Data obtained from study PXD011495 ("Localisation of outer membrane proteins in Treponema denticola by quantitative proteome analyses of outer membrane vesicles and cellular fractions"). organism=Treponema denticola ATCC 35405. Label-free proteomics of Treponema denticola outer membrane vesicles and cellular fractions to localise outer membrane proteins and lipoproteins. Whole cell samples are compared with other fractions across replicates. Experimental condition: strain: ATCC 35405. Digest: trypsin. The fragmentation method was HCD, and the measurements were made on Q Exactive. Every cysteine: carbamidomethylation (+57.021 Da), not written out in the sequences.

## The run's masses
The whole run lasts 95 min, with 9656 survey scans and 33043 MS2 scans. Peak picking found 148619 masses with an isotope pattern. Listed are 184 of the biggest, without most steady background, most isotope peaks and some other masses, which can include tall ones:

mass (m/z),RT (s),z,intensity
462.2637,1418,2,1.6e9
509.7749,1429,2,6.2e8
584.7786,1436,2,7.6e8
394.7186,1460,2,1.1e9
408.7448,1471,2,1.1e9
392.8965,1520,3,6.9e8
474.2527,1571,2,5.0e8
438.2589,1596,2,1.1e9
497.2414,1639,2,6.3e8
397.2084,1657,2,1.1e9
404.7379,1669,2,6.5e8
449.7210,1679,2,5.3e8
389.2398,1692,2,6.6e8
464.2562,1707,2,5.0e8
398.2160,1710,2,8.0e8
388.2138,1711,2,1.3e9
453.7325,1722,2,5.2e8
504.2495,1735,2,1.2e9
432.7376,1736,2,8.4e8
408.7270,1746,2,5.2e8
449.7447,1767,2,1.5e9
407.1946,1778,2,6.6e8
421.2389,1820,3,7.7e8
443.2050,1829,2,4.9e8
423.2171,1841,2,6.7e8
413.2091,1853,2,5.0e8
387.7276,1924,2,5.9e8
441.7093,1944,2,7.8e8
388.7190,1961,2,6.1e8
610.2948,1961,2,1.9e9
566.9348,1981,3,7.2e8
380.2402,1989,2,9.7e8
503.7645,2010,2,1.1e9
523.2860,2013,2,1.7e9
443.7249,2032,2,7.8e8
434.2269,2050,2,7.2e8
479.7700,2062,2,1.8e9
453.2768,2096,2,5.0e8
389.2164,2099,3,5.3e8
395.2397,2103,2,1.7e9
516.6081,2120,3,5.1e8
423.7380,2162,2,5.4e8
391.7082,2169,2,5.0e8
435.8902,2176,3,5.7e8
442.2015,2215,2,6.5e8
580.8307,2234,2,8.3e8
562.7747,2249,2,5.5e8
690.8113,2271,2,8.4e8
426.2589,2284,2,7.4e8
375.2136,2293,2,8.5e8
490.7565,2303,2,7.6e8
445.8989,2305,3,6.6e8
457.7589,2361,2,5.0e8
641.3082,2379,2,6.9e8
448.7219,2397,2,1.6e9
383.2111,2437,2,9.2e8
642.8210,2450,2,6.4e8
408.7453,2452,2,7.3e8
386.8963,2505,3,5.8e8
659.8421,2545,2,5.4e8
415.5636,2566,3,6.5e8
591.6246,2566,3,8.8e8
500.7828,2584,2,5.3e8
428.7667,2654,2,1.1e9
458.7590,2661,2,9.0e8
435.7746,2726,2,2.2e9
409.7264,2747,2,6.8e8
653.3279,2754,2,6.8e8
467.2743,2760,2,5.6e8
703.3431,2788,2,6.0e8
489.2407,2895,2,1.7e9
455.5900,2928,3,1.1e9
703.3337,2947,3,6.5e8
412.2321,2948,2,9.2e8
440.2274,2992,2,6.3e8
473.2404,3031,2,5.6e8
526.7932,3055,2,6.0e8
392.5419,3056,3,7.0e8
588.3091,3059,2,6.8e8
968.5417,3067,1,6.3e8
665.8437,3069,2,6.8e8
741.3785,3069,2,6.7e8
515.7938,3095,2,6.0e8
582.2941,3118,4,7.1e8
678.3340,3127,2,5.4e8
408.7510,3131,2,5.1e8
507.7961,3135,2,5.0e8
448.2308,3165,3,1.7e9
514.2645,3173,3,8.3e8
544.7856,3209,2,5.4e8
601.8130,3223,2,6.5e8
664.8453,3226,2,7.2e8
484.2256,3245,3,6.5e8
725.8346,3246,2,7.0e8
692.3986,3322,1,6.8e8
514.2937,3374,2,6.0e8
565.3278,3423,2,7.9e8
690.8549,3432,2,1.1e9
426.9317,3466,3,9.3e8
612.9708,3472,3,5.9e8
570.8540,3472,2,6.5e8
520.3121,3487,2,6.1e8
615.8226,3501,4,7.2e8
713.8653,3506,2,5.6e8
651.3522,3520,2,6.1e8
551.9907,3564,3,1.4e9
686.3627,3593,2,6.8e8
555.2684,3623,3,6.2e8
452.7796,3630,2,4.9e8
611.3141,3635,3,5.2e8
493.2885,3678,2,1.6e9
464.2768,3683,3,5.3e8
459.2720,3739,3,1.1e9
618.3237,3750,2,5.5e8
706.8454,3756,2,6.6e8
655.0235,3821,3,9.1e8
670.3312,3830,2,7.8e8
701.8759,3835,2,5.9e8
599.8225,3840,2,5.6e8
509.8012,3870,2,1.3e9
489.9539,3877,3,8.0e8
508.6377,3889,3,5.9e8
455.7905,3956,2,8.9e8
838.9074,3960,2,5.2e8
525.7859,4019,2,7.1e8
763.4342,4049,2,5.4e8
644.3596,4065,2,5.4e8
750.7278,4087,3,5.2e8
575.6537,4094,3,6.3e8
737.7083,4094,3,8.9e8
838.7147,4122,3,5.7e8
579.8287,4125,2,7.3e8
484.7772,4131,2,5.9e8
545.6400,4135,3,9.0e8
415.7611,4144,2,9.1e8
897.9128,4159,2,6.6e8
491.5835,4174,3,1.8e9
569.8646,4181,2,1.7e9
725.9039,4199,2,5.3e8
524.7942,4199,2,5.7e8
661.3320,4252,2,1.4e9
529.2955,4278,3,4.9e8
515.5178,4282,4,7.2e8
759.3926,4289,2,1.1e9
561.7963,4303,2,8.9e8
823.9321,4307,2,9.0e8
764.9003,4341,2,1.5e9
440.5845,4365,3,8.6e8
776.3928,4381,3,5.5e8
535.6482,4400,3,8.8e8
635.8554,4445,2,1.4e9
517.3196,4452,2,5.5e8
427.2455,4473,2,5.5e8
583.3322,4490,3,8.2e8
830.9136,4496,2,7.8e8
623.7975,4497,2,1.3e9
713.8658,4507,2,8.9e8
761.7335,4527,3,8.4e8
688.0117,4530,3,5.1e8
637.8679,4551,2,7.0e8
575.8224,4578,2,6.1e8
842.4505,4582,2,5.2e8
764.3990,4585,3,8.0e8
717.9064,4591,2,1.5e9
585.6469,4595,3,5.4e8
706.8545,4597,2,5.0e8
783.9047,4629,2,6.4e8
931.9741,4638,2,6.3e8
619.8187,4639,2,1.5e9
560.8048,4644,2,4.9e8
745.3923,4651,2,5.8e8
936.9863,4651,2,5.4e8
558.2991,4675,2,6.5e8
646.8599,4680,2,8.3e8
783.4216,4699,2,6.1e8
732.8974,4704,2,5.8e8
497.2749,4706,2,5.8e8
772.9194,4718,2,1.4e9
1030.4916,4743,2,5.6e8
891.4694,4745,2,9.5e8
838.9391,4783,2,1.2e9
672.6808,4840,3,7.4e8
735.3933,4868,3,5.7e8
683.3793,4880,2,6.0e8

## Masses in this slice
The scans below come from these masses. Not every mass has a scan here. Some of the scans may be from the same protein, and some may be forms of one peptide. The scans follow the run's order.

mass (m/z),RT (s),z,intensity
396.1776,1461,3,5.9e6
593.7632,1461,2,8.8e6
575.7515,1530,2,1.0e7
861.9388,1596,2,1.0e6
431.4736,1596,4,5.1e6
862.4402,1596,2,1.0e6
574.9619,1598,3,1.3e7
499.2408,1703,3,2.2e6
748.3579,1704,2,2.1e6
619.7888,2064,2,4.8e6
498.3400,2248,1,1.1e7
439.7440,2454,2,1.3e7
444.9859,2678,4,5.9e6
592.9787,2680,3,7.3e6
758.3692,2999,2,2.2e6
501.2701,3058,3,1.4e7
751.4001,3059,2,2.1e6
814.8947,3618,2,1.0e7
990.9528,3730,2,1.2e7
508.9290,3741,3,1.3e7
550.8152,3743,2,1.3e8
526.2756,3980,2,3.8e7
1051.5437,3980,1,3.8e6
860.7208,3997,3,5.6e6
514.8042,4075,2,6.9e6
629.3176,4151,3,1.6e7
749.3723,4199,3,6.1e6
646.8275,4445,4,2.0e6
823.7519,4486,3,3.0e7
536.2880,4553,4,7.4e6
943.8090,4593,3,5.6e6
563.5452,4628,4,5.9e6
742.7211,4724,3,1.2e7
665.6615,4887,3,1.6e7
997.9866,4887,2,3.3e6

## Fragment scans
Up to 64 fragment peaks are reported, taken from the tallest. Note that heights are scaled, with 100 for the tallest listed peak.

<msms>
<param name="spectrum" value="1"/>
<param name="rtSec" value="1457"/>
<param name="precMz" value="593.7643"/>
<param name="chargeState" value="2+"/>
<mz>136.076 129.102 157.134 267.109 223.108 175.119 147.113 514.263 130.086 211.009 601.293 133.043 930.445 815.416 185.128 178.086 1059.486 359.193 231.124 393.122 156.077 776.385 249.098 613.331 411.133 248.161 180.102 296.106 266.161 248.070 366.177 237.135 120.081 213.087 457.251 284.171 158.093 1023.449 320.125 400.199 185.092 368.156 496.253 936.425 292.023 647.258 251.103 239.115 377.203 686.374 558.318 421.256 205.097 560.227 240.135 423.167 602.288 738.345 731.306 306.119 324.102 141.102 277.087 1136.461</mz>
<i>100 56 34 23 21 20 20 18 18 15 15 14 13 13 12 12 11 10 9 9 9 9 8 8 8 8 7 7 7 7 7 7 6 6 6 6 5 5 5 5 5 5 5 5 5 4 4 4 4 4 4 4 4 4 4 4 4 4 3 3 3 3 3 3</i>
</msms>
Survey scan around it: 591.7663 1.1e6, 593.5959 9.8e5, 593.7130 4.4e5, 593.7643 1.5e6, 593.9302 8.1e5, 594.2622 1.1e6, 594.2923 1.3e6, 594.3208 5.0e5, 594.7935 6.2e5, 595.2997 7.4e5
Matched peaks:
129.102: y1-18
130.086: y1-17
133.043: imm. C(cam)
136.076: imm. Y
147.113: y1
223.108: a2
248.161: y2
251.103: b2
359.193: y3-18
366.177: internal-VHE
368.156: internal-HET
377.203: y3
393.122: b3-18
400.199: internal-YVH
411.133: b3
423.167: internal-CYV
496.253: y4-18
514.263: y4
560.227: internal-CYVH
613.331: y5
776.385: y6
936.425: y7
1023.449: y8
Top hit: YSCYVHETK
Probability correct: 99%
Lower-ranked matches: none
Protein: Protease II (ptrB, Q73KS7)

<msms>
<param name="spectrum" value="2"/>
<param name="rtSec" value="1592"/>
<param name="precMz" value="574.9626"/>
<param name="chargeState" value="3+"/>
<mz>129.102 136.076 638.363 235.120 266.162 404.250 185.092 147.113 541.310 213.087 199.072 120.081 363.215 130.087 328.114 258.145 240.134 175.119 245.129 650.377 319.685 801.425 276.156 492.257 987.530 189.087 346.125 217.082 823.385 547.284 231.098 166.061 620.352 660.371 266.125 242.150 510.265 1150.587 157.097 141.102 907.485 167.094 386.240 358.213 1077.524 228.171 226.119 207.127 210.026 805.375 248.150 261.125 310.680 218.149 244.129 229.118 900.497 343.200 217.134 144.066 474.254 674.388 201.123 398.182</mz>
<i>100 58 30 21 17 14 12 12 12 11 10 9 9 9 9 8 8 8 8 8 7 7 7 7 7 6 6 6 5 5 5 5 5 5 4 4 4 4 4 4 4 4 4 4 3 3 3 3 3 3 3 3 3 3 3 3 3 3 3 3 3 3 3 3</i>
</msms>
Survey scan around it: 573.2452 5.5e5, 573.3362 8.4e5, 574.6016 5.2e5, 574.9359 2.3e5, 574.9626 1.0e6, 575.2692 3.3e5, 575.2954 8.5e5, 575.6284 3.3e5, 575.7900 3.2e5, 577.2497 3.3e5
Matched peaks:
129.102: y1-18
130.087: y1-17
136.076: imm. Y
147.113: y1
228.171: b2
258.145: y2-18
276.156: y2
310.680: y5-18^2
319.685: y5^2
328.114: internal-DTE-18
343.200: b3
346.125: internal-DTE
363.215: internal-PHK
386.240: y3-18
398.182: internal-YPH
404.250: y3
492.257: internal-PHKE
541.310: y4
620.352: y5-18
638.363: y5
801.425: y6
805.375: b7-18
823.385: b7
900.497: y7
987.530: y8
1150.587: y9
Top hit: VKDTEYSVYPHKEK
Probability correct: 99%
Lower-ranked matches: none
Protein: Protease II (ptrB, Q73KS7)

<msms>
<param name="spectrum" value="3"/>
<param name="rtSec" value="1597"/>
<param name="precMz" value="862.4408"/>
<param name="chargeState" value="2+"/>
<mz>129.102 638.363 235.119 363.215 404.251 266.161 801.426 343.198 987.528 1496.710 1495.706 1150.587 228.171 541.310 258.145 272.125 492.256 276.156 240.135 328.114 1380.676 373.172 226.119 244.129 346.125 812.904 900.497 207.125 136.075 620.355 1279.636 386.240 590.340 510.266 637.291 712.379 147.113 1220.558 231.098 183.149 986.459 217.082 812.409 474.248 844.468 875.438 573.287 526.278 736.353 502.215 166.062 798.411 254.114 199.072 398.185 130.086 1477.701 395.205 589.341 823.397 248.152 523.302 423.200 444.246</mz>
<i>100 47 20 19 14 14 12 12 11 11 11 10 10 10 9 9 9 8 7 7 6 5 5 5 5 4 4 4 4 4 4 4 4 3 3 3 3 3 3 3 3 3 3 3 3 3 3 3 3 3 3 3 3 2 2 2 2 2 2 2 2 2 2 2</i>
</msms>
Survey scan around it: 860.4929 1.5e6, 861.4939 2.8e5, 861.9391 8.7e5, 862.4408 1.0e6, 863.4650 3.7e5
Matched peaks:
129.102: y1-18
130.086: y1-17
136.075: imm. Y
147.113: y1
199.072: internal-DT-18
207.125: internal-PH-28
217.082: internal-DT
228.171: b2
231.098: internal-TE
235.119: internal-PH
244.129: internal-KD
258.145: y2-18
266.161: internal-HK
276.156: y2
328.114: internal-DTE-18
343.198: b3
346.125: internal-DTE
363.215: internal-PHK
386.240: y3-18
395.205: internal-HKE
398.185: internal-YPH
404.251: y3
444.246: b4
492.256: internal-PHKE
523.302: y4-18
526.278: internal-YPHK
541.310: y4
573.287: b5
620.355: y5-18
638.363: y5
736.353: b6
801.426: y6
812.409: y13^2
812.904: y13^2 M+1
900.497: y7
987.528: y8
1150.587: y9
1279.636: y10
1380.676: y11
1477.701: y12-18
1495.706: y12
1496.710: y12 M+1
Top hit: VKDTEYSVYPHKEK isolated at M+1
Probability correct: 99%
Lower-ranked matches: none
Protein: Protease II (ptrB, Q73KS7)

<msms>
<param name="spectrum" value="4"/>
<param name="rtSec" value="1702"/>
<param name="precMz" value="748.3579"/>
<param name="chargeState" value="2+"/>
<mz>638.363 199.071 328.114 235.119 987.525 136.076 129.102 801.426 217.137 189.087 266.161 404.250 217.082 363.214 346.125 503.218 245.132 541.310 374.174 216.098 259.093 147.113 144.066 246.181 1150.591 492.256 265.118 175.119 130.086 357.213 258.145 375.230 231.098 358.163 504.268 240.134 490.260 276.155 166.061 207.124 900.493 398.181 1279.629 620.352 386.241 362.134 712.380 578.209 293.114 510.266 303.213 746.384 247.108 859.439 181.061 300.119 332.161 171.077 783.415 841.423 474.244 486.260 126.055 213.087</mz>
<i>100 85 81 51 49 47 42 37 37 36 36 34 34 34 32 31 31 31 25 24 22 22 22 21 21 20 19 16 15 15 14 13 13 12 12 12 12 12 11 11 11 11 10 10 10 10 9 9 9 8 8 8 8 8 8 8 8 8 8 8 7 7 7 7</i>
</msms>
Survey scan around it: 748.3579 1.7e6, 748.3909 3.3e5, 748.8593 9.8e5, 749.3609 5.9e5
Compared with scan 2, the neutral mass is about 227.16 Da lighter. The peaks in common include that scan's y2, y3, y4, y5, y6, y7, y8 and y9.
Matched peaks:
129.102: y1-18
130.086: y1-17
136.076: imm. Y
147.113: y1
189.087: a2
199.071: b2-18
207.124: internal-PH-28
213.087: internal-TE-18
217.082: b2
231.098: internal-TE
235.119: internal-PH
258.145: y2-18
265.118: internal-EY-28
266.161: internal-HK
276.155: y2
293.114: internal-EY
328.114: b3-18
346.125: b3
363.214: internal-PHK
386.241: y3-18
398.181: internal-YPH
404.250: y3
492.256: internal-PHKE
541.310: y4
578.209: b5-18
620.352: y5-18
638.363: y5
783.415: y6-18
801.426: y6
900.493: y7
987.525: y8
1150.591: y9
1279.629: y10
Top hit: DTEYSVYPHKEK
Probability correct: 99%
Lower-ranked matches: none
Protein: Protease II (ptrB, Q73KS7)

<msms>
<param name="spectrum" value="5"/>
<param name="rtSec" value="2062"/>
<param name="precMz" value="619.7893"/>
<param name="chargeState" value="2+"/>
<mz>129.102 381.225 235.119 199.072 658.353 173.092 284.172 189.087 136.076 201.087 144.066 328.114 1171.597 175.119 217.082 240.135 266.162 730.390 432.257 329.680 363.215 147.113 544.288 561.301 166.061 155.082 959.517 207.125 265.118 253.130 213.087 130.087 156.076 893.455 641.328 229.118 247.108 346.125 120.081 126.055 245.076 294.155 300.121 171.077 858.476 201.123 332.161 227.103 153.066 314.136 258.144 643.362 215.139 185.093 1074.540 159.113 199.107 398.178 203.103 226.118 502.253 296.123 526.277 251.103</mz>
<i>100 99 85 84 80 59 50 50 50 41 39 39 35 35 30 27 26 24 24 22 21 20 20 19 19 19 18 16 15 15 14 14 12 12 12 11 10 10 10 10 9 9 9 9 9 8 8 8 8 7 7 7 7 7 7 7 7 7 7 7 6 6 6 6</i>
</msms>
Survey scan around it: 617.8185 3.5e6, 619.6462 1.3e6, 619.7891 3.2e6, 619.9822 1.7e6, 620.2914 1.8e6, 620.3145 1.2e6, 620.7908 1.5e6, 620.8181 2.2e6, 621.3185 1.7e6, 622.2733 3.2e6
Compared with scan 4, this peptide measures about 257.14 Da lighter. The peaks in common include that scan's b2, b3 and y1. Moved by the same mass: that scan's y4 to 284.172 (y2 here), y5 to 381.225 (y3 here), y6 to 544.288 (y4 here), y7 to 643.362 (y5 here), y8 to 730.390 (y6 here).
Matched peaks:
129.102: y1-18
130.087: y1-17
136.076: imm. Y
147.113: y1
189.087: a2
199.072: b2-18
217.082: b2
266.162: y2-18
284.172: y2
328.114: b3-18
346.125: b3
363.215: y3-18
381.225: y3
526.277: y4-18
544.288: y4
643.362: y5
730.390: y6
893.455: y7
Top hit: DTEYSVYPHK
Probability correct: 99%
Lower-ranked matches: none
Protein: Protease II (ptrB, Q73KS7)
Likely interfering peptide: AELDEKPDTSLPEKER/3 at m/z 619.65, with y1 175.119, b2 201.087, y3 432.257, y4 561.301, y5 658.353, y8 959.517, y9 1074.540, y10 1171.597

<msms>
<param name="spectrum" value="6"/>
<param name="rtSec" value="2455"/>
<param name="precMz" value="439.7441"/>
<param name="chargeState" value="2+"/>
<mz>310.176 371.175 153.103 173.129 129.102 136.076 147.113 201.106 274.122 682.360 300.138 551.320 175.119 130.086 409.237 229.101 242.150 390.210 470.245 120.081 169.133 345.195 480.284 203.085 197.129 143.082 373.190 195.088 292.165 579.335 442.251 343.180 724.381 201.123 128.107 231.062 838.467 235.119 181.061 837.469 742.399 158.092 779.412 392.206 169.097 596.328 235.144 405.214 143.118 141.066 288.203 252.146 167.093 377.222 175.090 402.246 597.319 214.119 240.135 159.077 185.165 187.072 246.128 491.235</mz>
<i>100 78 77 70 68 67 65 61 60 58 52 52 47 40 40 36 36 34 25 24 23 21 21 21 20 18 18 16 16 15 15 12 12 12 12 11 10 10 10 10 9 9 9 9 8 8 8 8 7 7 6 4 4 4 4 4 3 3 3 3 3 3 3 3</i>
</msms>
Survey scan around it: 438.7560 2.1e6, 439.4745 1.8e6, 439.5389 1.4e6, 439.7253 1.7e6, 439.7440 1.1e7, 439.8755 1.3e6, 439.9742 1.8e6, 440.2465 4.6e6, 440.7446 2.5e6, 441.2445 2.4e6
Matched peaks:
129.102: y1-18
130.086: y1-17
136.076: imm. Y
147.113: y1
169.133: a2
197.129: b2
242.150: internal-AAV
274.122: internal-MAA
292.165: y2-18
300.138: internal-PMA
310.176: y2
371.175: internal-PMAA
373.190: internal-MAAV
390.210: y7^2
405.214: internal-AAVY
442.251: a5
470.245: b5
480.284: y4
551.320: y5
682.360: y6
779.412: y7
Top hit: VPMAAVYK
Probability correct: 99%
Lower-ranked matches: none
Protein: Protease II (ptrB, Q73KS7)
Likely interfering peptide: SIVNM[+15.9949]YGHLQGHVQR/4 at m/z 439.47, with y1 175.119, b2 201.123, y3 402.246, y5 596.328, y6 724.381, y7 837.469

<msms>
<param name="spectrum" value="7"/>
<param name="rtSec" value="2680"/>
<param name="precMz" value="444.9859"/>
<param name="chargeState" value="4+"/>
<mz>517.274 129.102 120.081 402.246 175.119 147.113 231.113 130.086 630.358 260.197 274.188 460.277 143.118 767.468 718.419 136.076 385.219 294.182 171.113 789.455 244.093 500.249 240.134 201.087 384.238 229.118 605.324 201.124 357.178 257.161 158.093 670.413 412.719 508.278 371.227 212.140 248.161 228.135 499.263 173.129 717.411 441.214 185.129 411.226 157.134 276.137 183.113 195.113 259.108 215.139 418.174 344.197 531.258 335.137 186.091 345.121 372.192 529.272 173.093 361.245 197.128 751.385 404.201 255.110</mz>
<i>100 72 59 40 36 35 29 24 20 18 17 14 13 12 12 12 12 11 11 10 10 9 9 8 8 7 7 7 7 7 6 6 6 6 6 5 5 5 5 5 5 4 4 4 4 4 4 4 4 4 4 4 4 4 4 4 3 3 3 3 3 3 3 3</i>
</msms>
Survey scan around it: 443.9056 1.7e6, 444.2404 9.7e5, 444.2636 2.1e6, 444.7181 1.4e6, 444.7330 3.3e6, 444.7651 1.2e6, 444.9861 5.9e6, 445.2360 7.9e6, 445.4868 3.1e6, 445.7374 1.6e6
Matched peaks:
120.081: imm. F
129.102: y1-18
130.086: y1-17
147.113: y1
212.140: b2-64
259.108: b2-17
260.197: y2
276.137: b2
371.227: y3-18
384.238: y7^2
404.201: b3
411.226: internal-PIAE
460.277: y4
508.278: internal-PPIAE
670.413: y6
767.468: y7
Top hit: M[+15.9949]KQSDFEKPPIAEIK
Probability correct: 99%
Lower-ranked matches: none
Protein: Protease II (ptrB, Q73KS7)

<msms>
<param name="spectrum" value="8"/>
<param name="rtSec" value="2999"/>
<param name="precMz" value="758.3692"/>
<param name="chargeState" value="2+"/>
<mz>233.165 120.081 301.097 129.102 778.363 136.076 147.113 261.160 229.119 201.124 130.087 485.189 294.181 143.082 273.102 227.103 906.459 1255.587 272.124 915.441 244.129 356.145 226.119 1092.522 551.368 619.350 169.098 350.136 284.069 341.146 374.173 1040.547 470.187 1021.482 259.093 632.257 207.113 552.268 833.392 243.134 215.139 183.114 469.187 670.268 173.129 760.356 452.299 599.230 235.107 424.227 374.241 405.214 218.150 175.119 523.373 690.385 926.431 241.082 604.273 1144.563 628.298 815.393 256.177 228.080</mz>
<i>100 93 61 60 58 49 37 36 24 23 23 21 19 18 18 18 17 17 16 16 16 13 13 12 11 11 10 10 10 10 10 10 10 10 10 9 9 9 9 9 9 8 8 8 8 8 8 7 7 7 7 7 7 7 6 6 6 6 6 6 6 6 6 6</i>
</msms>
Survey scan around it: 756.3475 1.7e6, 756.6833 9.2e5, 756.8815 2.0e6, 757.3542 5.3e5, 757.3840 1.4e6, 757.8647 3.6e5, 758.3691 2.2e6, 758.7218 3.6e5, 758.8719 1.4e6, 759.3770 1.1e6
Matched peaks:
120.081: imm. F
129.102: y1-18
130.087: y1-17
136.076: imm. Y
147.113: y1
207.113: internal-YA-28
227.103: internal-PE
233.165: a2
235.107: internal-YA
241.082: internal-EE-18
244.129: internal-DK
259.093: internal-EE
261.160: b2
294.181: y2
350.136: internal-YAD
356.145: internal-PEE
405.214: y3-18
424.227: b3
485.189: internal-PEEE
552.268: y4
628.298: y10^2
632.257: internal-PEEEF
760.356: y6-18
778.363: y6
906.459: y7
1021.482: y8
1092.522: y9
1255.587: y10
Top hit: FIYADKPEEEFK
Probability correct: 90%
Lower-ranked matches: none
Protein: Protease II (ptrB, Q73KS7)

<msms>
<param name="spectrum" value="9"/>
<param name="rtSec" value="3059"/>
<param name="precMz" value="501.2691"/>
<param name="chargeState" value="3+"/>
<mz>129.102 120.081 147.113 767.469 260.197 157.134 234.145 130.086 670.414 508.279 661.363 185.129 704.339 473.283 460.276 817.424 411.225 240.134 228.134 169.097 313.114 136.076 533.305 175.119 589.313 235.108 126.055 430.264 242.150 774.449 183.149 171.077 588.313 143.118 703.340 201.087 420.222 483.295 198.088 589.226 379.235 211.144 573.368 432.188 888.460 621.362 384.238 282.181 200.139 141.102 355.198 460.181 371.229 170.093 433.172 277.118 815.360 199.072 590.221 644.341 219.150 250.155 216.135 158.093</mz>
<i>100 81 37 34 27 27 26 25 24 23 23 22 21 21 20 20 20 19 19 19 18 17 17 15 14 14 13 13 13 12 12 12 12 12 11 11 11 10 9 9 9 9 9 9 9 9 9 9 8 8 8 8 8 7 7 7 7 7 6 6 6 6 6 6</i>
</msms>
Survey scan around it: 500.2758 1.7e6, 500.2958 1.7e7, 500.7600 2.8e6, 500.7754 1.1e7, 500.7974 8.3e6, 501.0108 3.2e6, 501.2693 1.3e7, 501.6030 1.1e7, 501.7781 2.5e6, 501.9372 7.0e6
Relative to scan 7, this peptide measures about 275.13 Da lighter. Shared peaks include scan 7's y1, y2, y4, y6, y7 and y7^2.
Matched peaks:
120.081: imm. F
129.102: y1-18
130.086: y1-17
147.113: y1
198.088: b2-18
199.072: b2-17
260.197: y2
282.181: internal-PIA
313.114: b3-18
355.198: internal-EKP
371.229: y3-18
379.235: internal-PPIA
384.238: y7^2
411.225: internal-PIAE
460.181: b4-18
460.276: y4
508.279: internal-PPIAE
573.368: y5
589.226: b5-18
621.362: internal-PPIAEI
670.414: y6
767.469: y7
815.360: b7-17
Top hit: QSDFEKPPIAEIK
Probability correct: 99%
Lower-ranked matches: none
Protein: Protease II (ptrB, Q73KS7)

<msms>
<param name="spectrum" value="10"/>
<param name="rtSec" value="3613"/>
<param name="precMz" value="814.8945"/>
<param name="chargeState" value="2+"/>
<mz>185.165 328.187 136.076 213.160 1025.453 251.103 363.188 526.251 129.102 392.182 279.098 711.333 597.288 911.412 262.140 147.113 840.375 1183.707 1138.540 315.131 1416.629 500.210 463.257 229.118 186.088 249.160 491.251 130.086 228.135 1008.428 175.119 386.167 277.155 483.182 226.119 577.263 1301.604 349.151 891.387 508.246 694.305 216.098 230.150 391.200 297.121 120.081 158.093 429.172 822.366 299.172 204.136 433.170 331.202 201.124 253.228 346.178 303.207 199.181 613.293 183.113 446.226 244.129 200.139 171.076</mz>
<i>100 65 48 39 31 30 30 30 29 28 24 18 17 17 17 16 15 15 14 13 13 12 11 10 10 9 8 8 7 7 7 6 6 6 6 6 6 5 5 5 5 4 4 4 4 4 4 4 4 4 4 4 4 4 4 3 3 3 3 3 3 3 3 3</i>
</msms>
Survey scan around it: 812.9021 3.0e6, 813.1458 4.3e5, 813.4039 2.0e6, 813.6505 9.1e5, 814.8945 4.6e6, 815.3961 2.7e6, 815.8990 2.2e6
Matched peaks:
129.102: y1-18
130.086: y1-17
136.076: imm. Y
147.113: y1
158.093: internal-NA-28
185.165: a2
186.088: internal-NA
200.139: internal-LN-28
201.124: internal-ID-28
213.160: b2
228.135: internal-LN
229.118: internal-ID
244.129: y2-18
249.160: internal-YL-28
251.103: internal-DY-28
262.140: y2
277.155: internal-YL
279.098: internal-DY
297.121: internal-NAE-18
299.172: internal-LNA
315.131: internal-NAE
328.187: b3
349.151: internal-NAY
363.188: y3
386.167: internal-AENA
391.200: internal-YLN
392.182: internal-IDY
429.172: internal-NAEN
463.257: a4
491.251: b4
508.246: y4-18
526.251: y4
597.288: y5
694.305: y6-17
711.333: y6
822.366: y7-18
840.375: y7
911.412: y8
1008.428: y9-17
1025.453: y9
1138.540: y10
1301.604: y11
1416.629: y12
Top hit: VIDYLNAENAYTDK
Probability correct: 99%
Lower-ranked matches: none
Protein: Protease II (ptrB, Q73KS7)

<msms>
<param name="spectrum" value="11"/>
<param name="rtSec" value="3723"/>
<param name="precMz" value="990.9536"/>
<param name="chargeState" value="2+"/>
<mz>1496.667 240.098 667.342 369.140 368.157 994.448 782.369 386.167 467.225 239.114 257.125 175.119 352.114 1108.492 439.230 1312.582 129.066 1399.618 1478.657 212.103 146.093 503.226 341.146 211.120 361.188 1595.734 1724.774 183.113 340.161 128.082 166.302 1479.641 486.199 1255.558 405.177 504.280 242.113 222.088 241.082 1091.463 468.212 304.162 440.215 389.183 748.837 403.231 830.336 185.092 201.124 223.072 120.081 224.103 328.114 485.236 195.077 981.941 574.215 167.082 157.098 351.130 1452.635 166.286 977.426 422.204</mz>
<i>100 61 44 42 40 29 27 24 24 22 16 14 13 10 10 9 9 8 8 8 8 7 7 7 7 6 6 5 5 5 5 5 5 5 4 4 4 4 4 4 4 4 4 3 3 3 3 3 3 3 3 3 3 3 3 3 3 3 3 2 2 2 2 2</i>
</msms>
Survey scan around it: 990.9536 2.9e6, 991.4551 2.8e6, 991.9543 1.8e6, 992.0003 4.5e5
Matched peaks:
120.081: imm. F
157.098: internal-PS-28
167.082: internal-PS-18
175.119: y1
183.113: internal-TV-18
185.092: internal-PS
201.124: internal-TV
212.103: internal-NP
224.103: internal-PSG-18
239.114: b2-18
240.098: b2-17
242.113: internal-PSG
257.125: b2
304.162: y2
328.114: internal-PDD
368.157: b3-18
369.140: b3-17
386.167: b3
389.183: internal-PSGF
403.231: y3
467.225: b4-18
468.212: b4-17
485.236: b4
503.226: internal-PSGFN
504.280: y4
667.342: y5
748.837: y13^2
782.369: y6
977.426: y8-17
981.941: prec-18^2
994.448: y8
1091.463: y9-17
1108.492: y9
1255.558: y10
1312.582: y11
1399.618: y12
1478.657: y13-18
1479.641: y13-17
1496.667: y13
1595.734: y14
1724.774: y15
Top hit: QQEVPSGFNPDDYTVER
Probability correct: 99%
Lower-ranked matches: none
Protein: Protease II (ptrB, Q73KS7)

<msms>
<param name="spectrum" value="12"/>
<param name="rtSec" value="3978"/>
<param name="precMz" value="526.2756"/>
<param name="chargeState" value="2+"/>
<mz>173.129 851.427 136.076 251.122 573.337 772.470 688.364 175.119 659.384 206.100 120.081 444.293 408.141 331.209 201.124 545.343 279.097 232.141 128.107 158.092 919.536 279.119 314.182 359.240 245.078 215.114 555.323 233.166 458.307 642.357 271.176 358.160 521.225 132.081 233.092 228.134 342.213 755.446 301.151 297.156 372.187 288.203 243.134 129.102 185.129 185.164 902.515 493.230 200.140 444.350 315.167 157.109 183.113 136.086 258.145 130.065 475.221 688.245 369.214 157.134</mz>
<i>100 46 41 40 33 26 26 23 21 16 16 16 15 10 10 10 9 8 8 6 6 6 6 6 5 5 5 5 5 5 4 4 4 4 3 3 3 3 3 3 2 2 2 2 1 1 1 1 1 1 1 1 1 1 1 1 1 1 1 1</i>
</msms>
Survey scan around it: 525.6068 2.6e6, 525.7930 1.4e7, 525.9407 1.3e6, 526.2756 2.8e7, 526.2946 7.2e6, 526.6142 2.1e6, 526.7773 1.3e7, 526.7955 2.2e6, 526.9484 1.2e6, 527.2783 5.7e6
Matched peaks:
136.076: imm. Y
157.109: y1-18
158.092: y1-17
173.129: a2
175.119: y1
183.113: b2-18
201.124: b2
215.114: y2-17
232.141: y2
243.134: internal-EI
245.078: internal-DE
279.097: internal-YD
314.182: y3-17
331.209: y3
358.160: internal-DEI
408.141: internal-YDE
444.293: y4
521.225: internal-IYDE
555.323: y5-18
573.337: y5
688.364: y6
851.427: y7
Top hit: SIYDEIVGR
Probability correct: 99%
Lower-ranked matches: none
Protein: Protease II (ptrB, Q73KS7)

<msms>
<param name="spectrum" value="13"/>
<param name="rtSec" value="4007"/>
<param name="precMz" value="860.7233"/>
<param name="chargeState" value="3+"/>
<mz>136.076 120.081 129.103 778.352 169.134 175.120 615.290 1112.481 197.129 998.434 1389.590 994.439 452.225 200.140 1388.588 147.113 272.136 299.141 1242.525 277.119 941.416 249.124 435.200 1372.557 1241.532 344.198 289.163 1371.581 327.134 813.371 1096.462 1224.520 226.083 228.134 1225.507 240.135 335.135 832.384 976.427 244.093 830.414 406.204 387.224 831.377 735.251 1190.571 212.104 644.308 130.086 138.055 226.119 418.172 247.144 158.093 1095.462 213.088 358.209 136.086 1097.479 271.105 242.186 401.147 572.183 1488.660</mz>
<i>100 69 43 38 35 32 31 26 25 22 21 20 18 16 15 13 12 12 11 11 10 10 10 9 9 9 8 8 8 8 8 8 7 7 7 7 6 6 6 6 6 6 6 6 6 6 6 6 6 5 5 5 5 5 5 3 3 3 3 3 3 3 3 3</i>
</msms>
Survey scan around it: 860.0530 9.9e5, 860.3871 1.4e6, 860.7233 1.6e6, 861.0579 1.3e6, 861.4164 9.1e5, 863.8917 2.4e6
Matched peaks:
120.081: imm. F
136.076: imm. Y
158.093: y1-17
169.134: internal-PV-28
175.120: y1
197.129: internal-PV
226.083: internal-EN-18
242.186: b2
244.093: internal-EN
247.144: internal-VF
249.124: internal-FE-28
272.136: y2-17
277.119: internal-FE
289.163: y2
299.141: internal-YY-28
327.134: internal-YY
335.135: internal-NGY
344.198: internal-PVF
435.200: y3-17
452.225: y3
615.290: y4
644.308: internal-PVFENG
778.352: y5
813.371: b7-18
831.377: b7
832.384: b7 M+1
941.416: y6
976.427: b8-18
994.439: b8
998.434: y7
1095.462: y8-17
1096.462: y8-17 M+1
1112.481: y8
1190.571: b10
1241.532: y9
1242.525: y9 M+1
1388.588: y10
1389.590: y10 M+1
Top hit: IKEDDETYPVFENGYYYYNR isolated at M+2
Probability correct: 99%
Lower-ranked matches: none
Protein: Protease II (ptrB, Q73KS7)

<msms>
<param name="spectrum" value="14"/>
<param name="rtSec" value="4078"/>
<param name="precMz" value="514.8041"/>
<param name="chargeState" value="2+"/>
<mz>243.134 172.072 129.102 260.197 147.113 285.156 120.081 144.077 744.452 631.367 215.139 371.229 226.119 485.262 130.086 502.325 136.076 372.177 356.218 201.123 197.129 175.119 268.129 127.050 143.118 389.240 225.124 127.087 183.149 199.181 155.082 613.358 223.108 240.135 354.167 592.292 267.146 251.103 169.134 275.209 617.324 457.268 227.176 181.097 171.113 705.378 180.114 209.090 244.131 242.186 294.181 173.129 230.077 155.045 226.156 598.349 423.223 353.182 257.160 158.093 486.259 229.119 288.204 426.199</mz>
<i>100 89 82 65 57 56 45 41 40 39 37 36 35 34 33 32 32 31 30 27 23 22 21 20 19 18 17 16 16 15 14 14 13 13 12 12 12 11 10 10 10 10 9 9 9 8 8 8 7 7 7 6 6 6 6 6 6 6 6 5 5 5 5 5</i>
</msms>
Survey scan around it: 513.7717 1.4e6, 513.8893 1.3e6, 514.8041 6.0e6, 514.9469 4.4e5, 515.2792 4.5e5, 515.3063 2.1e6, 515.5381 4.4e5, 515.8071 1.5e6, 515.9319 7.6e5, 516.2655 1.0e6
Matched peaks:
129.102: y1-18
130.086: y1-17
144.077: a2
147.113: y1
155.045: b2-17
172.072: b2
242.186: y2-18
257.160: a3
260.197: y2
267.146: b3-18
268.129: b3-17
285.156: b3
354.167: internal-EIE-18
356.218: internal-LIE
371.229: y3-18
372.177: internal-EIE
389.240: y3
485.262: internal-IEIE
502.325: y4
613.358: y5-18
631.367: y5
744.452: y6
Top hit: NGLIEIEIK
Probability correct: 99%
Lower-ranked matches: none
Protein: Protease II (ptrB, Q73KS7)

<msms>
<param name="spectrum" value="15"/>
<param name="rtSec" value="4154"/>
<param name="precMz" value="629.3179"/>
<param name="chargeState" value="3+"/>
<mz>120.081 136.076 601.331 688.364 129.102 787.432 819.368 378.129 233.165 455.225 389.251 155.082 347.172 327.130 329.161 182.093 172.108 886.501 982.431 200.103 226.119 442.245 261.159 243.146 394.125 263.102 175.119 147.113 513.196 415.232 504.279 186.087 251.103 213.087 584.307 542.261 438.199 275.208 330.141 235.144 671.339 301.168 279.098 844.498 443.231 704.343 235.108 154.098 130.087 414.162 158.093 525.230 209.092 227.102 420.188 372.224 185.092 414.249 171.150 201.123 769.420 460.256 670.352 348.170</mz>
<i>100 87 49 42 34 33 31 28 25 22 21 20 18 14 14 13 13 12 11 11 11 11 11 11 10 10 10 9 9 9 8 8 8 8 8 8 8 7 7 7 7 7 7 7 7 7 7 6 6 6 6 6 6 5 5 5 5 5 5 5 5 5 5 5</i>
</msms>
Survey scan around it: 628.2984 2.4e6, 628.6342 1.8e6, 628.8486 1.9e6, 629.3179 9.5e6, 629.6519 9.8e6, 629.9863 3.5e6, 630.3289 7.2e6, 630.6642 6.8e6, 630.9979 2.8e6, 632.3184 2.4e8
Matched peaks:
120.081: imm. F
129.102: y1-18
130.087: y1-17
136.076: imm. Y
147.113: y1
172.108: a2
182.093: b2-18
185.092: internal-SP
200.103: b2
213.087: internal-PD
233.165: internal-FI-28
235.108: internal-FD-28
243.146: internal-NK
251.103: internal-DY-28
261.159: internal-FI
263.102: internal-FD
275.208: y2
279.098: internal-DY
301.168: y5^2
327.130: internal-PDN
329.161: b3-18
330.141: b3-17
347.172: b3
372.224: y3-17
378.129: internal-FDD
389.251: y3
394.125: internal-DDY
414.162: internal-SPDN
442.245: b4-18
443.231: b4-17
455.225: internal-PDNK
460.256: b4
504.279: y4
584.307: y5-17
601.331: y5
670.352: y6-18
671.339: y6-17
688.364: y6
704.343: b6-18
769.420: y7-18
787.432: y7
819.368: b7-18
886.501: y8
982.431: b8-18
Top hit: QAFIFDDYVVSPDNKK
Probability correct: 99%
Lower-ranked matches: none
Protein: Protease II (ptrB, Q73KS7)

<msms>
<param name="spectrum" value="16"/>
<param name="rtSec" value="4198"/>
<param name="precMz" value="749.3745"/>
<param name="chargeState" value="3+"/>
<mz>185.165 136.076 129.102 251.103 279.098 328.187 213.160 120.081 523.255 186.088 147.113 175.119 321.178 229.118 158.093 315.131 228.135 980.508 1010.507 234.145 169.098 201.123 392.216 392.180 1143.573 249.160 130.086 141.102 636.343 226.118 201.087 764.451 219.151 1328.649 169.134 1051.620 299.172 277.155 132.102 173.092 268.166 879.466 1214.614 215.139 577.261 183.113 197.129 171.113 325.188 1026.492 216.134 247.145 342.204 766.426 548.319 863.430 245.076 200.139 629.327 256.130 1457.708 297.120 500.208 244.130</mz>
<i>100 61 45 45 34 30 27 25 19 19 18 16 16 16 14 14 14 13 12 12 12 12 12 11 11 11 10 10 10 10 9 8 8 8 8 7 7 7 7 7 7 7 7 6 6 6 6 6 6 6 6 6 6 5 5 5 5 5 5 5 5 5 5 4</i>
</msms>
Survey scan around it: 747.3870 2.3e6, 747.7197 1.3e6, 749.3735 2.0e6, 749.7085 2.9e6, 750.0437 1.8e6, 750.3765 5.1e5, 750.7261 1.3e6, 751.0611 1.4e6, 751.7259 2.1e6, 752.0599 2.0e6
Against scan 10, the neutral mass is about 617.33 Da heavier. Recurring here: that scan's b2, b3 and y1. Shifted by that mass: scan 10's y2 to 879.466 (y8 here), y3 to 980.508 (y9 here), y4 to 1143.573 (y10 here), y5 to 1214.614 (y11 here), y6 to 1328.649 (y12 here).
Matched peaks:
129.102: y1-18
130.086: y1-17
136.076: imm. Y
147.113: y1
158.093: internal-NA-28
173.092: internal-AE-28
185.165: a2
186.088: internal-NA
200.139: internal-LN-28
201.087: internal-AE
201.123: internal-ID-28
213.160: b2
216.134: y2-18
228.135: internal-LN
229.118: internal-ID
234.145: y2
244.130: internal-DK
249.160: internal-YL-28
251.103: internal-DY-28
277.155: internal-YL
279.098: internal-DY
297.120: internal-NAE-18
299.172: internal-LNA
315.131: internal-NAE
321.178: y3
328.187: b3
392.180: internal-IDY
392.216: y4
523.255: y5
636.343: y6
879.466: y8
980.508: y9
1143.573: y10
1214.614: y11
1328.649: y12
1457.708: y13
Top hit: VIDYLNAENAYTDKIMASSK
Probability correct: 99%
Lower-ranked matches: none
Protein: Protease II (ptrB, Q73KS7)

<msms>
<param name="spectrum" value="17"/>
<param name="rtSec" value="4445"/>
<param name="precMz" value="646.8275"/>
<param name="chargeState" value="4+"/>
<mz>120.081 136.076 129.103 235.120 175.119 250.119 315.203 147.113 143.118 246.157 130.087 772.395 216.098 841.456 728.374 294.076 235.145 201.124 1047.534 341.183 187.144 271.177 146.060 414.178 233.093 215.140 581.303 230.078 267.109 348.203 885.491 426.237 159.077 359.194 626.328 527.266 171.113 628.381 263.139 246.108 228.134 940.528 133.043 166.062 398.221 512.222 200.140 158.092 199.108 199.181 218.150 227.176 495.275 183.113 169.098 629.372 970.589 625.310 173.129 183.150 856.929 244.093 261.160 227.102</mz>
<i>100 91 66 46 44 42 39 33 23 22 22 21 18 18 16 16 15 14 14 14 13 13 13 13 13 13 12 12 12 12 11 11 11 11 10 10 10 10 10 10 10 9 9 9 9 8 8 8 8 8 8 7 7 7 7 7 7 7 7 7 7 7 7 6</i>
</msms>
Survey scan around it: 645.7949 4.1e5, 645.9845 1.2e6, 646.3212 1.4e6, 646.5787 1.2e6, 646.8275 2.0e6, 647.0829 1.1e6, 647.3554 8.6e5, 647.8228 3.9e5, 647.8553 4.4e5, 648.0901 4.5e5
Matched peaks:
120.081: imm. F
129.103: y1-18
130.087: y1-17
136.076: imm. Y
147.113: y1
200.140: y2-18
201.124: y2-17
216.098: internal-TGG
218.150: y2
228.134: internal-GGL
250.119: a2
315.203: y3
348.203: internal-PHI
398.221: internal-HIF
414.178: internal-FHE
426.237: y4-18
495.275: internal-PHIF
512.222: b4
581.303: y5
625.310: b5
728.374: y6
841.456: y7
940.528: y8
Top hit: NYPHIFVTGGLN[+0.9840]DSQVLFHEPAK
Probability correct: 55%
Lower-ranked matches: NYPHIFVTGGLNDSQVLFHEPAK isolated at M+1 [15%]; NYPHIFVTGGLNDSQ[+0.9840]VLFHEPAK [10%]; N[+0.9840]YPHIFVTGGLNDSQVLFHEPAK [5%]
Protein: Protease II (ptrB, Q73KS7)

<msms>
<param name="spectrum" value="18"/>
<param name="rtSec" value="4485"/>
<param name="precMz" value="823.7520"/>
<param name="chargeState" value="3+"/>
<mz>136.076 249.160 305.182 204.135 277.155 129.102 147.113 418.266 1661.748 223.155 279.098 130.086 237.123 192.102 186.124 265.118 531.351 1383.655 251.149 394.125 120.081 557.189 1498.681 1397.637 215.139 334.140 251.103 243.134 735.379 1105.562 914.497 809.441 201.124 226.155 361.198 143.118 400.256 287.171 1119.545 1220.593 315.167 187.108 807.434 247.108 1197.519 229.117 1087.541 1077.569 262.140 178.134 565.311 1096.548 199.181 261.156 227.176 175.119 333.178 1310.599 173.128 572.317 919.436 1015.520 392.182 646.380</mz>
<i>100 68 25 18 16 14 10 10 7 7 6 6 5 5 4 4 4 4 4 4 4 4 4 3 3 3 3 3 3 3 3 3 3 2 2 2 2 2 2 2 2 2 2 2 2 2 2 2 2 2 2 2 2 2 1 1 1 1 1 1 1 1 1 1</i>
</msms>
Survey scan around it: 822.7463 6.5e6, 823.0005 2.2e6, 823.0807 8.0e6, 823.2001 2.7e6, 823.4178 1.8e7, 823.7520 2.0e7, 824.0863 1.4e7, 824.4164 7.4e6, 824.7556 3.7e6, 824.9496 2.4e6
Matched peaks:
129.102: y1-18
130.086: y1-17
136.076: imm. Y
147.113: y1
186.124: y2-18
187.108: y2-17
199.181: internal-IL-28
201.124: y4-17^2
204.135: y2
215.139: internal-LT
227.176: internal-IL
229.117: internal-DI
237.123: internal-YT-28
247.108: internal-YT-18
249.160: a2
251.103: internal-YD-28
265.118: internal-YT
277.155: b2
279.098: internal-YD
287.171: y3-18
305.182: y3
315.167: internal-SLN
392.182: internal-YDI
394.125: internal-DYD
400.256: y4-18
418.266: y4
531.351: y5
557.189: internal-YDYD
646.380: y6
809.441: y7
1087.541: y9
1096.548: y19^2
Top hit: YIYTSLNRPSSVYDYDILTGK isolated at M+1
Probability correct: 90%
Lower-ranked matches: none
Protein: Protease II (ptrB, Q73KS7)

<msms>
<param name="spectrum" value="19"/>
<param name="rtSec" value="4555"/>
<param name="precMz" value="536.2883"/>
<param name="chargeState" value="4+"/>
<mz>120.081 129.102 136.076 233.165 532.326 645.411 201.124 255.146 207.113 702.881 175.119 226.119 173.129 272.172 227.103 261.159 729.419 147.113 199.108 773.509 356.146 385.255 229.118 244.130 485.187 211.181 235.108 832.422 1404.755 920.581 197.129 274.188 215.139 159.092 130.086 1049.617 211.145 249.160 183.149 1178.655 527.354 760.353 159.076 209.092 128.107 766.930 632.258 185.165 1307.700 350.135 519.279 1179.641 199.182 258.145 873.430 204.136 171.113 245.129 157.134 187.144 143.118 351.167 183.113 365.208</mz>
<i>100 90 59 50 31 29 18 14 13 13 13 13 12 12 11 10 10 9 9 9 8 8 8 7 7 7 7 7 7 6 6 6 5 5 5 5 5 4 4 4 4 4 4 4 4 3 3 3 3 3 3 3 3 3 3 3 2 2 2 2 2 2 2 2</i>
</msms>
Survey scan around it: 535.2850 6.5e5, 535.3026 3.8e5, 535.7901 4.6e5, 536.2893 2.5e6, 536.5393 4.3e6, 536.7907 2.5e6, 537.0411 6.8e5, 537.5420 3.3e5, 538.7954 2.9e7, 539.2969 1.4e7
Relative to scan 8, the neutral mass is about 626.40 Da heavier. Shared peaks include scan 8's b2. Moved by the same mass: scan 8's y1 to 773.509 (y6 here), y2 to 920.581 (y7 here), y4 to 1178.655 (y9 here), y6 to 1404.755 (y11 here).
Matched peaks:
120.081: imm. F
136.076: imm. Y
175.119: y1
183.149: internal-LP-28
199.108: internal-PE-28
207.113: internal-YA-28
209.092: internal-PE-18
211.145: internal-LP
227.103: internal-PE
233.165: a2
235.108: internal-YA
244.130: internal-DK
255.146: y2-17
261.159: b2
272.172: y2
350.135: internal-YAD
356.146: internal-PEE
385.255: y3
485.187: internal-PEEE
532.326: y4
632.258: internal-PEEEF
645.411: y5
702.881: y11^2
760.353: internal-PEEEFK
766.930: y12^2
773.509: y6
920.581: y7
1049.617: y8
1178.655: y9
1307.700: y10
1404.755: y11
Top hit: FIYADKPEEEFKIFLPR
Probability correct: 99%
Lower-ranked matches: none
Protein: Protease II (ptrB, Q73KS7)

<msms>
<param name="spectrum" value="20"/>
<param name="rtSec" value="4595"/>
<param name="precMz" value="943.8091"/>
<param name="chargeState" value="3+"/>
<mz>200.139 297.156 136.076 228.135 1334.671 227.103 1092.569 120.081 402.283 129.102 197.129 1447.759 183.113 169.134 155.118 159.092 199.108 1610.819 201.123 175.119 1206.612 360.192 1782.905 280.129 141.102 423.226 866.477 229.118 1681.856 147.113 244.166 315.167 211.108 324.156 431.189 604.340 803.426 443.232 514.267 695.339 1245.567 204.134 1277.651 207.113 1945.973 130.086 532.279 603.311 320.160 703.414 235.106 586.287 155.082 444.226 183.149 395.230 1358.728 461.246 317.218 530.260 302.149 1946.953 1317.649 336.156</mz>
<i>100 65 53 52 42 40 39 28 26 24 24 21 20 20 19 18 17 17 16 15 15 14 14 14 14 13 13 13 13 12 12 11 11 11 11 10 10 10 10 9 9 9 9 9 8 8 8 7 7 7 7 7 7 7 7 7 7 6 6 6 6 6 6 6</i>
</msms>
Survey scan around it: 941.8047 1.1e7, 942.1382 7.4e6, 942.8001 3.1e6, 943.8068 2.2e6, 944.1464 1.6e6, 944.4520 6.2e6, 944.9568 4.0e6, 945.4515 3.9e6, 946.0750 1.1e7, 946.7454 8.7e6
Matched peaks:
120.081: imm. F
136.076: imm. Y
169.134: internal-PV-28
175.119: y1
183.113: internal-IS-18
197.129: internal-PV
199.108: internal-PE-28
200.139: a2
201.123: internal-IS
207.113: internal-SF-28
211.108: b2-17
227.103: internal-PE
228.135: b2
235.106: internal-SF
297.156: b3-18
315.167: b3
324.156: internal-PEP
336.156: internal-YTA
360.192: internal-PVY
402.283: y3
423.226: internal-PEPV
444.226: b4-18
532.279: internal-PVYTA
586.287: internal-PEPVY
604.340: y5
695.339: internal-PVYTAY
703.414: y6
866.477: y7
1092.569: y9
1206.612: y10
1277.651: y11
1317.649: y12-17
1334.671: y12
1447.759: y13
1610.819: y14
1681.856: y15
1782.905: y16
1945.973: y17
Top hit: NISFPEPVYTAYLGANPEYVSDKVR
Probability correct: 99%
Lower-ranked matches: none
Protein: Protease II (ptrB, Q73KS7)

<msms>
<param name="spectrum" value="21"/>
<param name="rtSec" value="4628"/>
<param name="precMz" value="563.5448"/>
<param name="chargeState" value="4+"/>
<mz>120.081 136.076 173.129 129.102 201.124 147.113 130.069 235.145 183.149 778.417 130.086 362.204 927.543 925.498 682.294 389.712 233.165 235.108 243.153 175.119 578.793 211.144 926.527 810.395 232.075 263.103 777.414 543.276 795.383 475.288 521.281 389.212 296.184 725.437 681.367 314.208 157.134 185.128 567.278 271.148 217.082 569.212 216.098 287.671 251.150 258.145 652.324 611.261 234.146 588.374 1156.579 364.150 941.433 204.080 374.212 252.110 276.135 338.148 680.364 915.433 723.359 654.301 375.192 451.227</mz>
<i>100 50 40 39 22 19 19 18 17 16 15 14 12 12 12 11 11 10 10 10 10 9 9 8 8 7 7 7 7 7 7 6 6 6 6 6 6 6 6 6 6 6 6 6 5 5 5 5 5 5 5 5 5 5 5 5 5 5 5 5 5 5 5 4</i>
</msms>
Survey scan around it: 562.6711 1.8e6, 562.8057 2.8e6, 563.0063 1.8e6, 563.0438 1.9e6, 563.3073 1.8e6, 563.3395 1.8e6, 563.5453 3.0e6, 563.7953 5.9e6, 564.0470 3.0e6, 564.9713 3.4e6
Matched peaks:
120.081: imm. F
129.102: b2^2
130.086: y1-17
147.113: y1
258.145: y2-17
314.208: internal-LIS
338.148: internal-AEH
362.204: y3
364.150: internal-FTD
475.288: y4
543.276: y9^2
578.793: y10^2
588.374: y5
725.437: y6
1156.579: y10
Top hit: KKNTFTDFIACAEHLISQK
Probability correct: 99%
Lower-ranked matches: none
Protein: Protease II (ptrB, Q73KS7)

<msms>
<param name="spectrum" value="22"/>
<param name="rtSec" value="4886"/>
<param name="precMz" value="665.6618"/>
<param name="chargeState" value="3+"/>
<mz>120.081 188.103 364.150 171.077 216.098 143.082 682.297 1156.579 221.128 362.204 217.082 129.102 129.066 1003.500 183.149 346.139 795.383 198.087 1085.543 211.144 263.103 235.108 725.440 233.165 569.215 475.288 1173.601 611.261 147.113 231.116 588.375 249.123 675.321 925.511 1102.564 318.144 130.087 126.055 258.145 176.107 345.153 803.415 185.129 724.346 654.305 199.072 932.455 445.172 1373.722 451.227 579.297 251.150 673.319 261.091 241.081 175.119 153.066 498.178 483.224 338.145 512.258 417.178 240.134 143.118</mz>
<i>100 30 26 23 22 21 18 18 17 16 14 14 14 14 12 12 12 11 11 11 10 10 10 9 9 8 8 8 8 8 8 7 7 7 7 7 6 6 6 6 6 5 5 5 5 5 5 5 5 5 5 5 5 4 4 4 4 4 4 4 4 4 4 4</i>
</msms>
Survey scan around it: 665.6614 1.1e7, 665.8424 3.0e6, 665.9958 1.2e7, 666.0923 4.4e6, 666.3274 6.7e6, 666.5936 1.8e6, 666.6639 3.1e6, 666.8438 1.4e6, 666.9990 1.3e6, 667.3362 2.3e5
Relative to scan 21, the neutral mass is about 256.19 Da lighter. Recurring here: scan 21's y1, y3, y4, y5 and y10.
Matched peaks:
120.081: imm. F
129.102: y1-18
130.087: y1-17
147.113: y1
185.129: internal-IA
188.103: a2
198.087: b2-18
199.072: b2-17
216.098: b2
217.082: internal-TD
221.128: internal-TF-28
231.116: internal-TF-18
235.108: internal-DF-28
249.123: internal-TF
251.150: internal-HL
258.145: y2-17
263.103: internal-DF
338.145: internal-AEH
345.153: b3-18
346.139: b3-17
362.204: y3
364.150: internal-FTD
475.288: y4
498.178: internal-CAEH
588.375: y5
925.511: y8
932.455: y16-17^2
1085.543: y9
1156.579: y10
Top hit: NTFTDFIACAEHLISQK
Probability correct: 99%
Lower-ranked matches: none
Protein: Protease II (ptrB, Q73KS7)
Likely interfering peptide: EEGFPLIAAVMESIAVAEKYHAER/4 at m/z 665.84, with y1 175.119, y4 512.258, b6 673.319, y5 675.321, y6 803.415, y8 1003.500, y9 1102.564, y10 1173.601, y12 1373.722

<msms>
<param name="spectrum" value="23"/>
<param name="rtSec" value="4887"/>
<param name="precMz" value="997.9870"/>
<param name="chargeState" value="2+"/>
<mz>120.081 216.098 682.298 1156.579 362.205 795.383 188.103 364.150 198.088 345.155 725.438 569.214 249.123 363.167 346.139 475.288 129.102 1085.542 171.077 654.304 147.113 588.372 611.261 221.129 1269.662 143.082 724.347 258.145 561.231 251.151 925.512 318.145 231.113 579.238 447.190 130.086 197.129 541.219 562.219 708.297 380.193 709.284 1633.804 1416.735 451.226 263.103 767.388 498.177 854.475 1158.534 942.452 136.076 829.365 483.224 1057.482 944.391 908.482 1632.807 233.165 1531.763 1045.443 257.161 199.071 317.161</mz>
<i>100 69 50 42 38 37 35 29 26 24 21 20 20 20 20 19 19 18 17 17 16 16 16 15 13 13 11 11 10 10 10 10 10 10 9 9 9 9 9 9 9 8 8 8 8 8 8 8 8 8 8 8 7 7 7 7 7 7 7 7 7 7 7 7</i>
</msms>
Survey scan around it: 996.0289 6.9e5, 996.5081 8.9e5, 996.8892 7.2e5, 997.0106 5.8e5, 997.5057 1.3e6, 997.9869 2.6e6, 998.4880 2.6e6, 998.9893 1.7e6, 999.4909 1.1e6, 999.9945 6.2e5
The same neutral mass as scan 22, at another charge and at about the same time. Shared peaks include that scan's b2, y1, y3, y4, y5, y8, y9 and y10.
Matched peaks:
120.081: imm. F
129.102: y1-18
130.086: y1-17
147.113: y1
188.103: a2
198.088: b2-18
199.071: b2-17
216.098: b2
221.129: internal-TF-28
231.113: internal-TF-18
249.123: internal-TF
251.151: internal-HL
257.161: y2-18
258.145: y2-17
263.103: internal-DF
345.155: b3-18
346.139: b3-17
362.205: y3
363.167: b3
364.150: internal-FTD
380.193: internal-EHL
447.190: b4-17
475.288: y4
498.177: internal-CAEH
561.231: b5-18
562.219: b5-17
579.238: b5
588.372: y5
708.297: b6-18
709.284: b6-17
725.438: y6
854.475: y7
908.482: y8-17
925.512: y8
1085.542: y9
1156.579: y10
1269.662: y11
1416.735: y12
1531.763: y13
1632.807: y14
1633.804: y14 M+1
Top hit: NTFTDFIACAEHLISQK
Probability correct: 99%
Lower-ranked matches: none
Protein: Protease II (ptrB, Q73KS7)

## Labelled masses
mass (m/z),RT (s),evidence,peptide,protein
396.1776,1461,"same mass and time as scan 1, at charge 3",YSCYVHETK,ptrB
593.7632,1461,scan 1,YSCYVHETK,ptrB
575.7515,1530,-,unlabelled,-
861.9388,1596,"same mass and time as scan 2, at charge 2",VKDTEYSVYPHKEK,ptrB
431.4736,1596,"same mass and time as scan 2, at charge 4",VKDTEYSVYPHKEK,ptrB
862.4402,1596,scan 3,VKDTEYSVYPHKEK isolated at M+1,ptrB
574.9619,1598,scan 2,VKDTEYSVYPHKEK,ptrB
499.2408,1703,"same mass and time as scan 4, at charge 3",DTEYSVYPHKEK,ptrB
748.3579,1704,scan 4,DTEYSVYPHKEK,ptrB
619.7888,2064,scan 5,DTEYSVYPHK,ptrB
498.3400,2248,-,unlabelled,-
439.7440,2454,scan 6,VPMAAVYK,ptrB
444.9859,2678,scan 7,M[+15.9949]KQSDFEKPPIAEIK,ptrB
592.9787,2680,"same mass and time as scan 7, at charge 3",M[+15.9949]KQSDFEKPPIAEIK,ptrB
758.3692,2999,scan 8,FIYADKPEEEFK,ptrB
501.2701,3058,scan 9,QSDFEKPPIAEIK,ptrB
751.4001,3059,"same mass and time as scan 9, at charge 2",QSDFEKPPIAEIK,ptrB
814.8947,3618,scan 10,VIDYLNAENAYTDK,ptrB
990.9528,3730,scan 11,QQEVPSGFNPDDYTVER,ptrB
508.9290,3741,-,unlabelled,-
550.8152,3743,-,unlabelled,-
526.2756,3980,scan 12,SIYDEIVGR,ptrB
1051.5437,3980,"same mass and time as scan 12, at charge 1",SIYDEIVGR,ptrB
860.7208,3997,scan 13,IKEDDETYPVFENGYYYYNR isolated at M+2,ptrB
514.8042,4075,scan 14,NGLIEIEIK,ptrB
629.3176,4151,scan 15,QAFIFDDYVVSPDNKK,ptrB
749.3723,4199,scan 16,VIDYLNAENAYTDKIMASSK,ptrB
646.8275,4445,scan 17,NYPHIFVTGGLN[+0.9840]DSQVLFHEPAK (uncertain),ptrB
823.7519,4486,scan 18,YIYTSLNRPSSVYDYDILTGK isolated at M+1,ptrB
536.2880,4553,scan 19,FIYADKPEEEFKIFLPR,ptrB
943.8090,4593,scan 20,NISFPEPVYTAYLGANPEYVSDKVR,ptrB
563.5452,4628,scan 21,KKNTFTDFIACAEHLISQK,ptrB
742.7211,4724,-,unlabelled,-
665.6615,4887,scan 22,NTFTDFIACAEHLISQK,ptrB
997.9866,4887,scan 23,NTFTDFIACAEHLISQK,ptrB

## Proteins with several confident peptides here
- Scans 1, 2, 3, 4, 5, 6, 7, 8, 9, 10, 11, 12, 13, 14, 15, 16, 17, 18, 19, 20, 21, 22 and 23: 21 peptides of Protease II (ptrB, Q73KS7). These scans cover residues 1-15, 41-60, 65-93, 128-143, 224-232, 251-281, 339-347, 356-401, 407-423, 434-441, 506-524 and 610-632 of its 685 residues.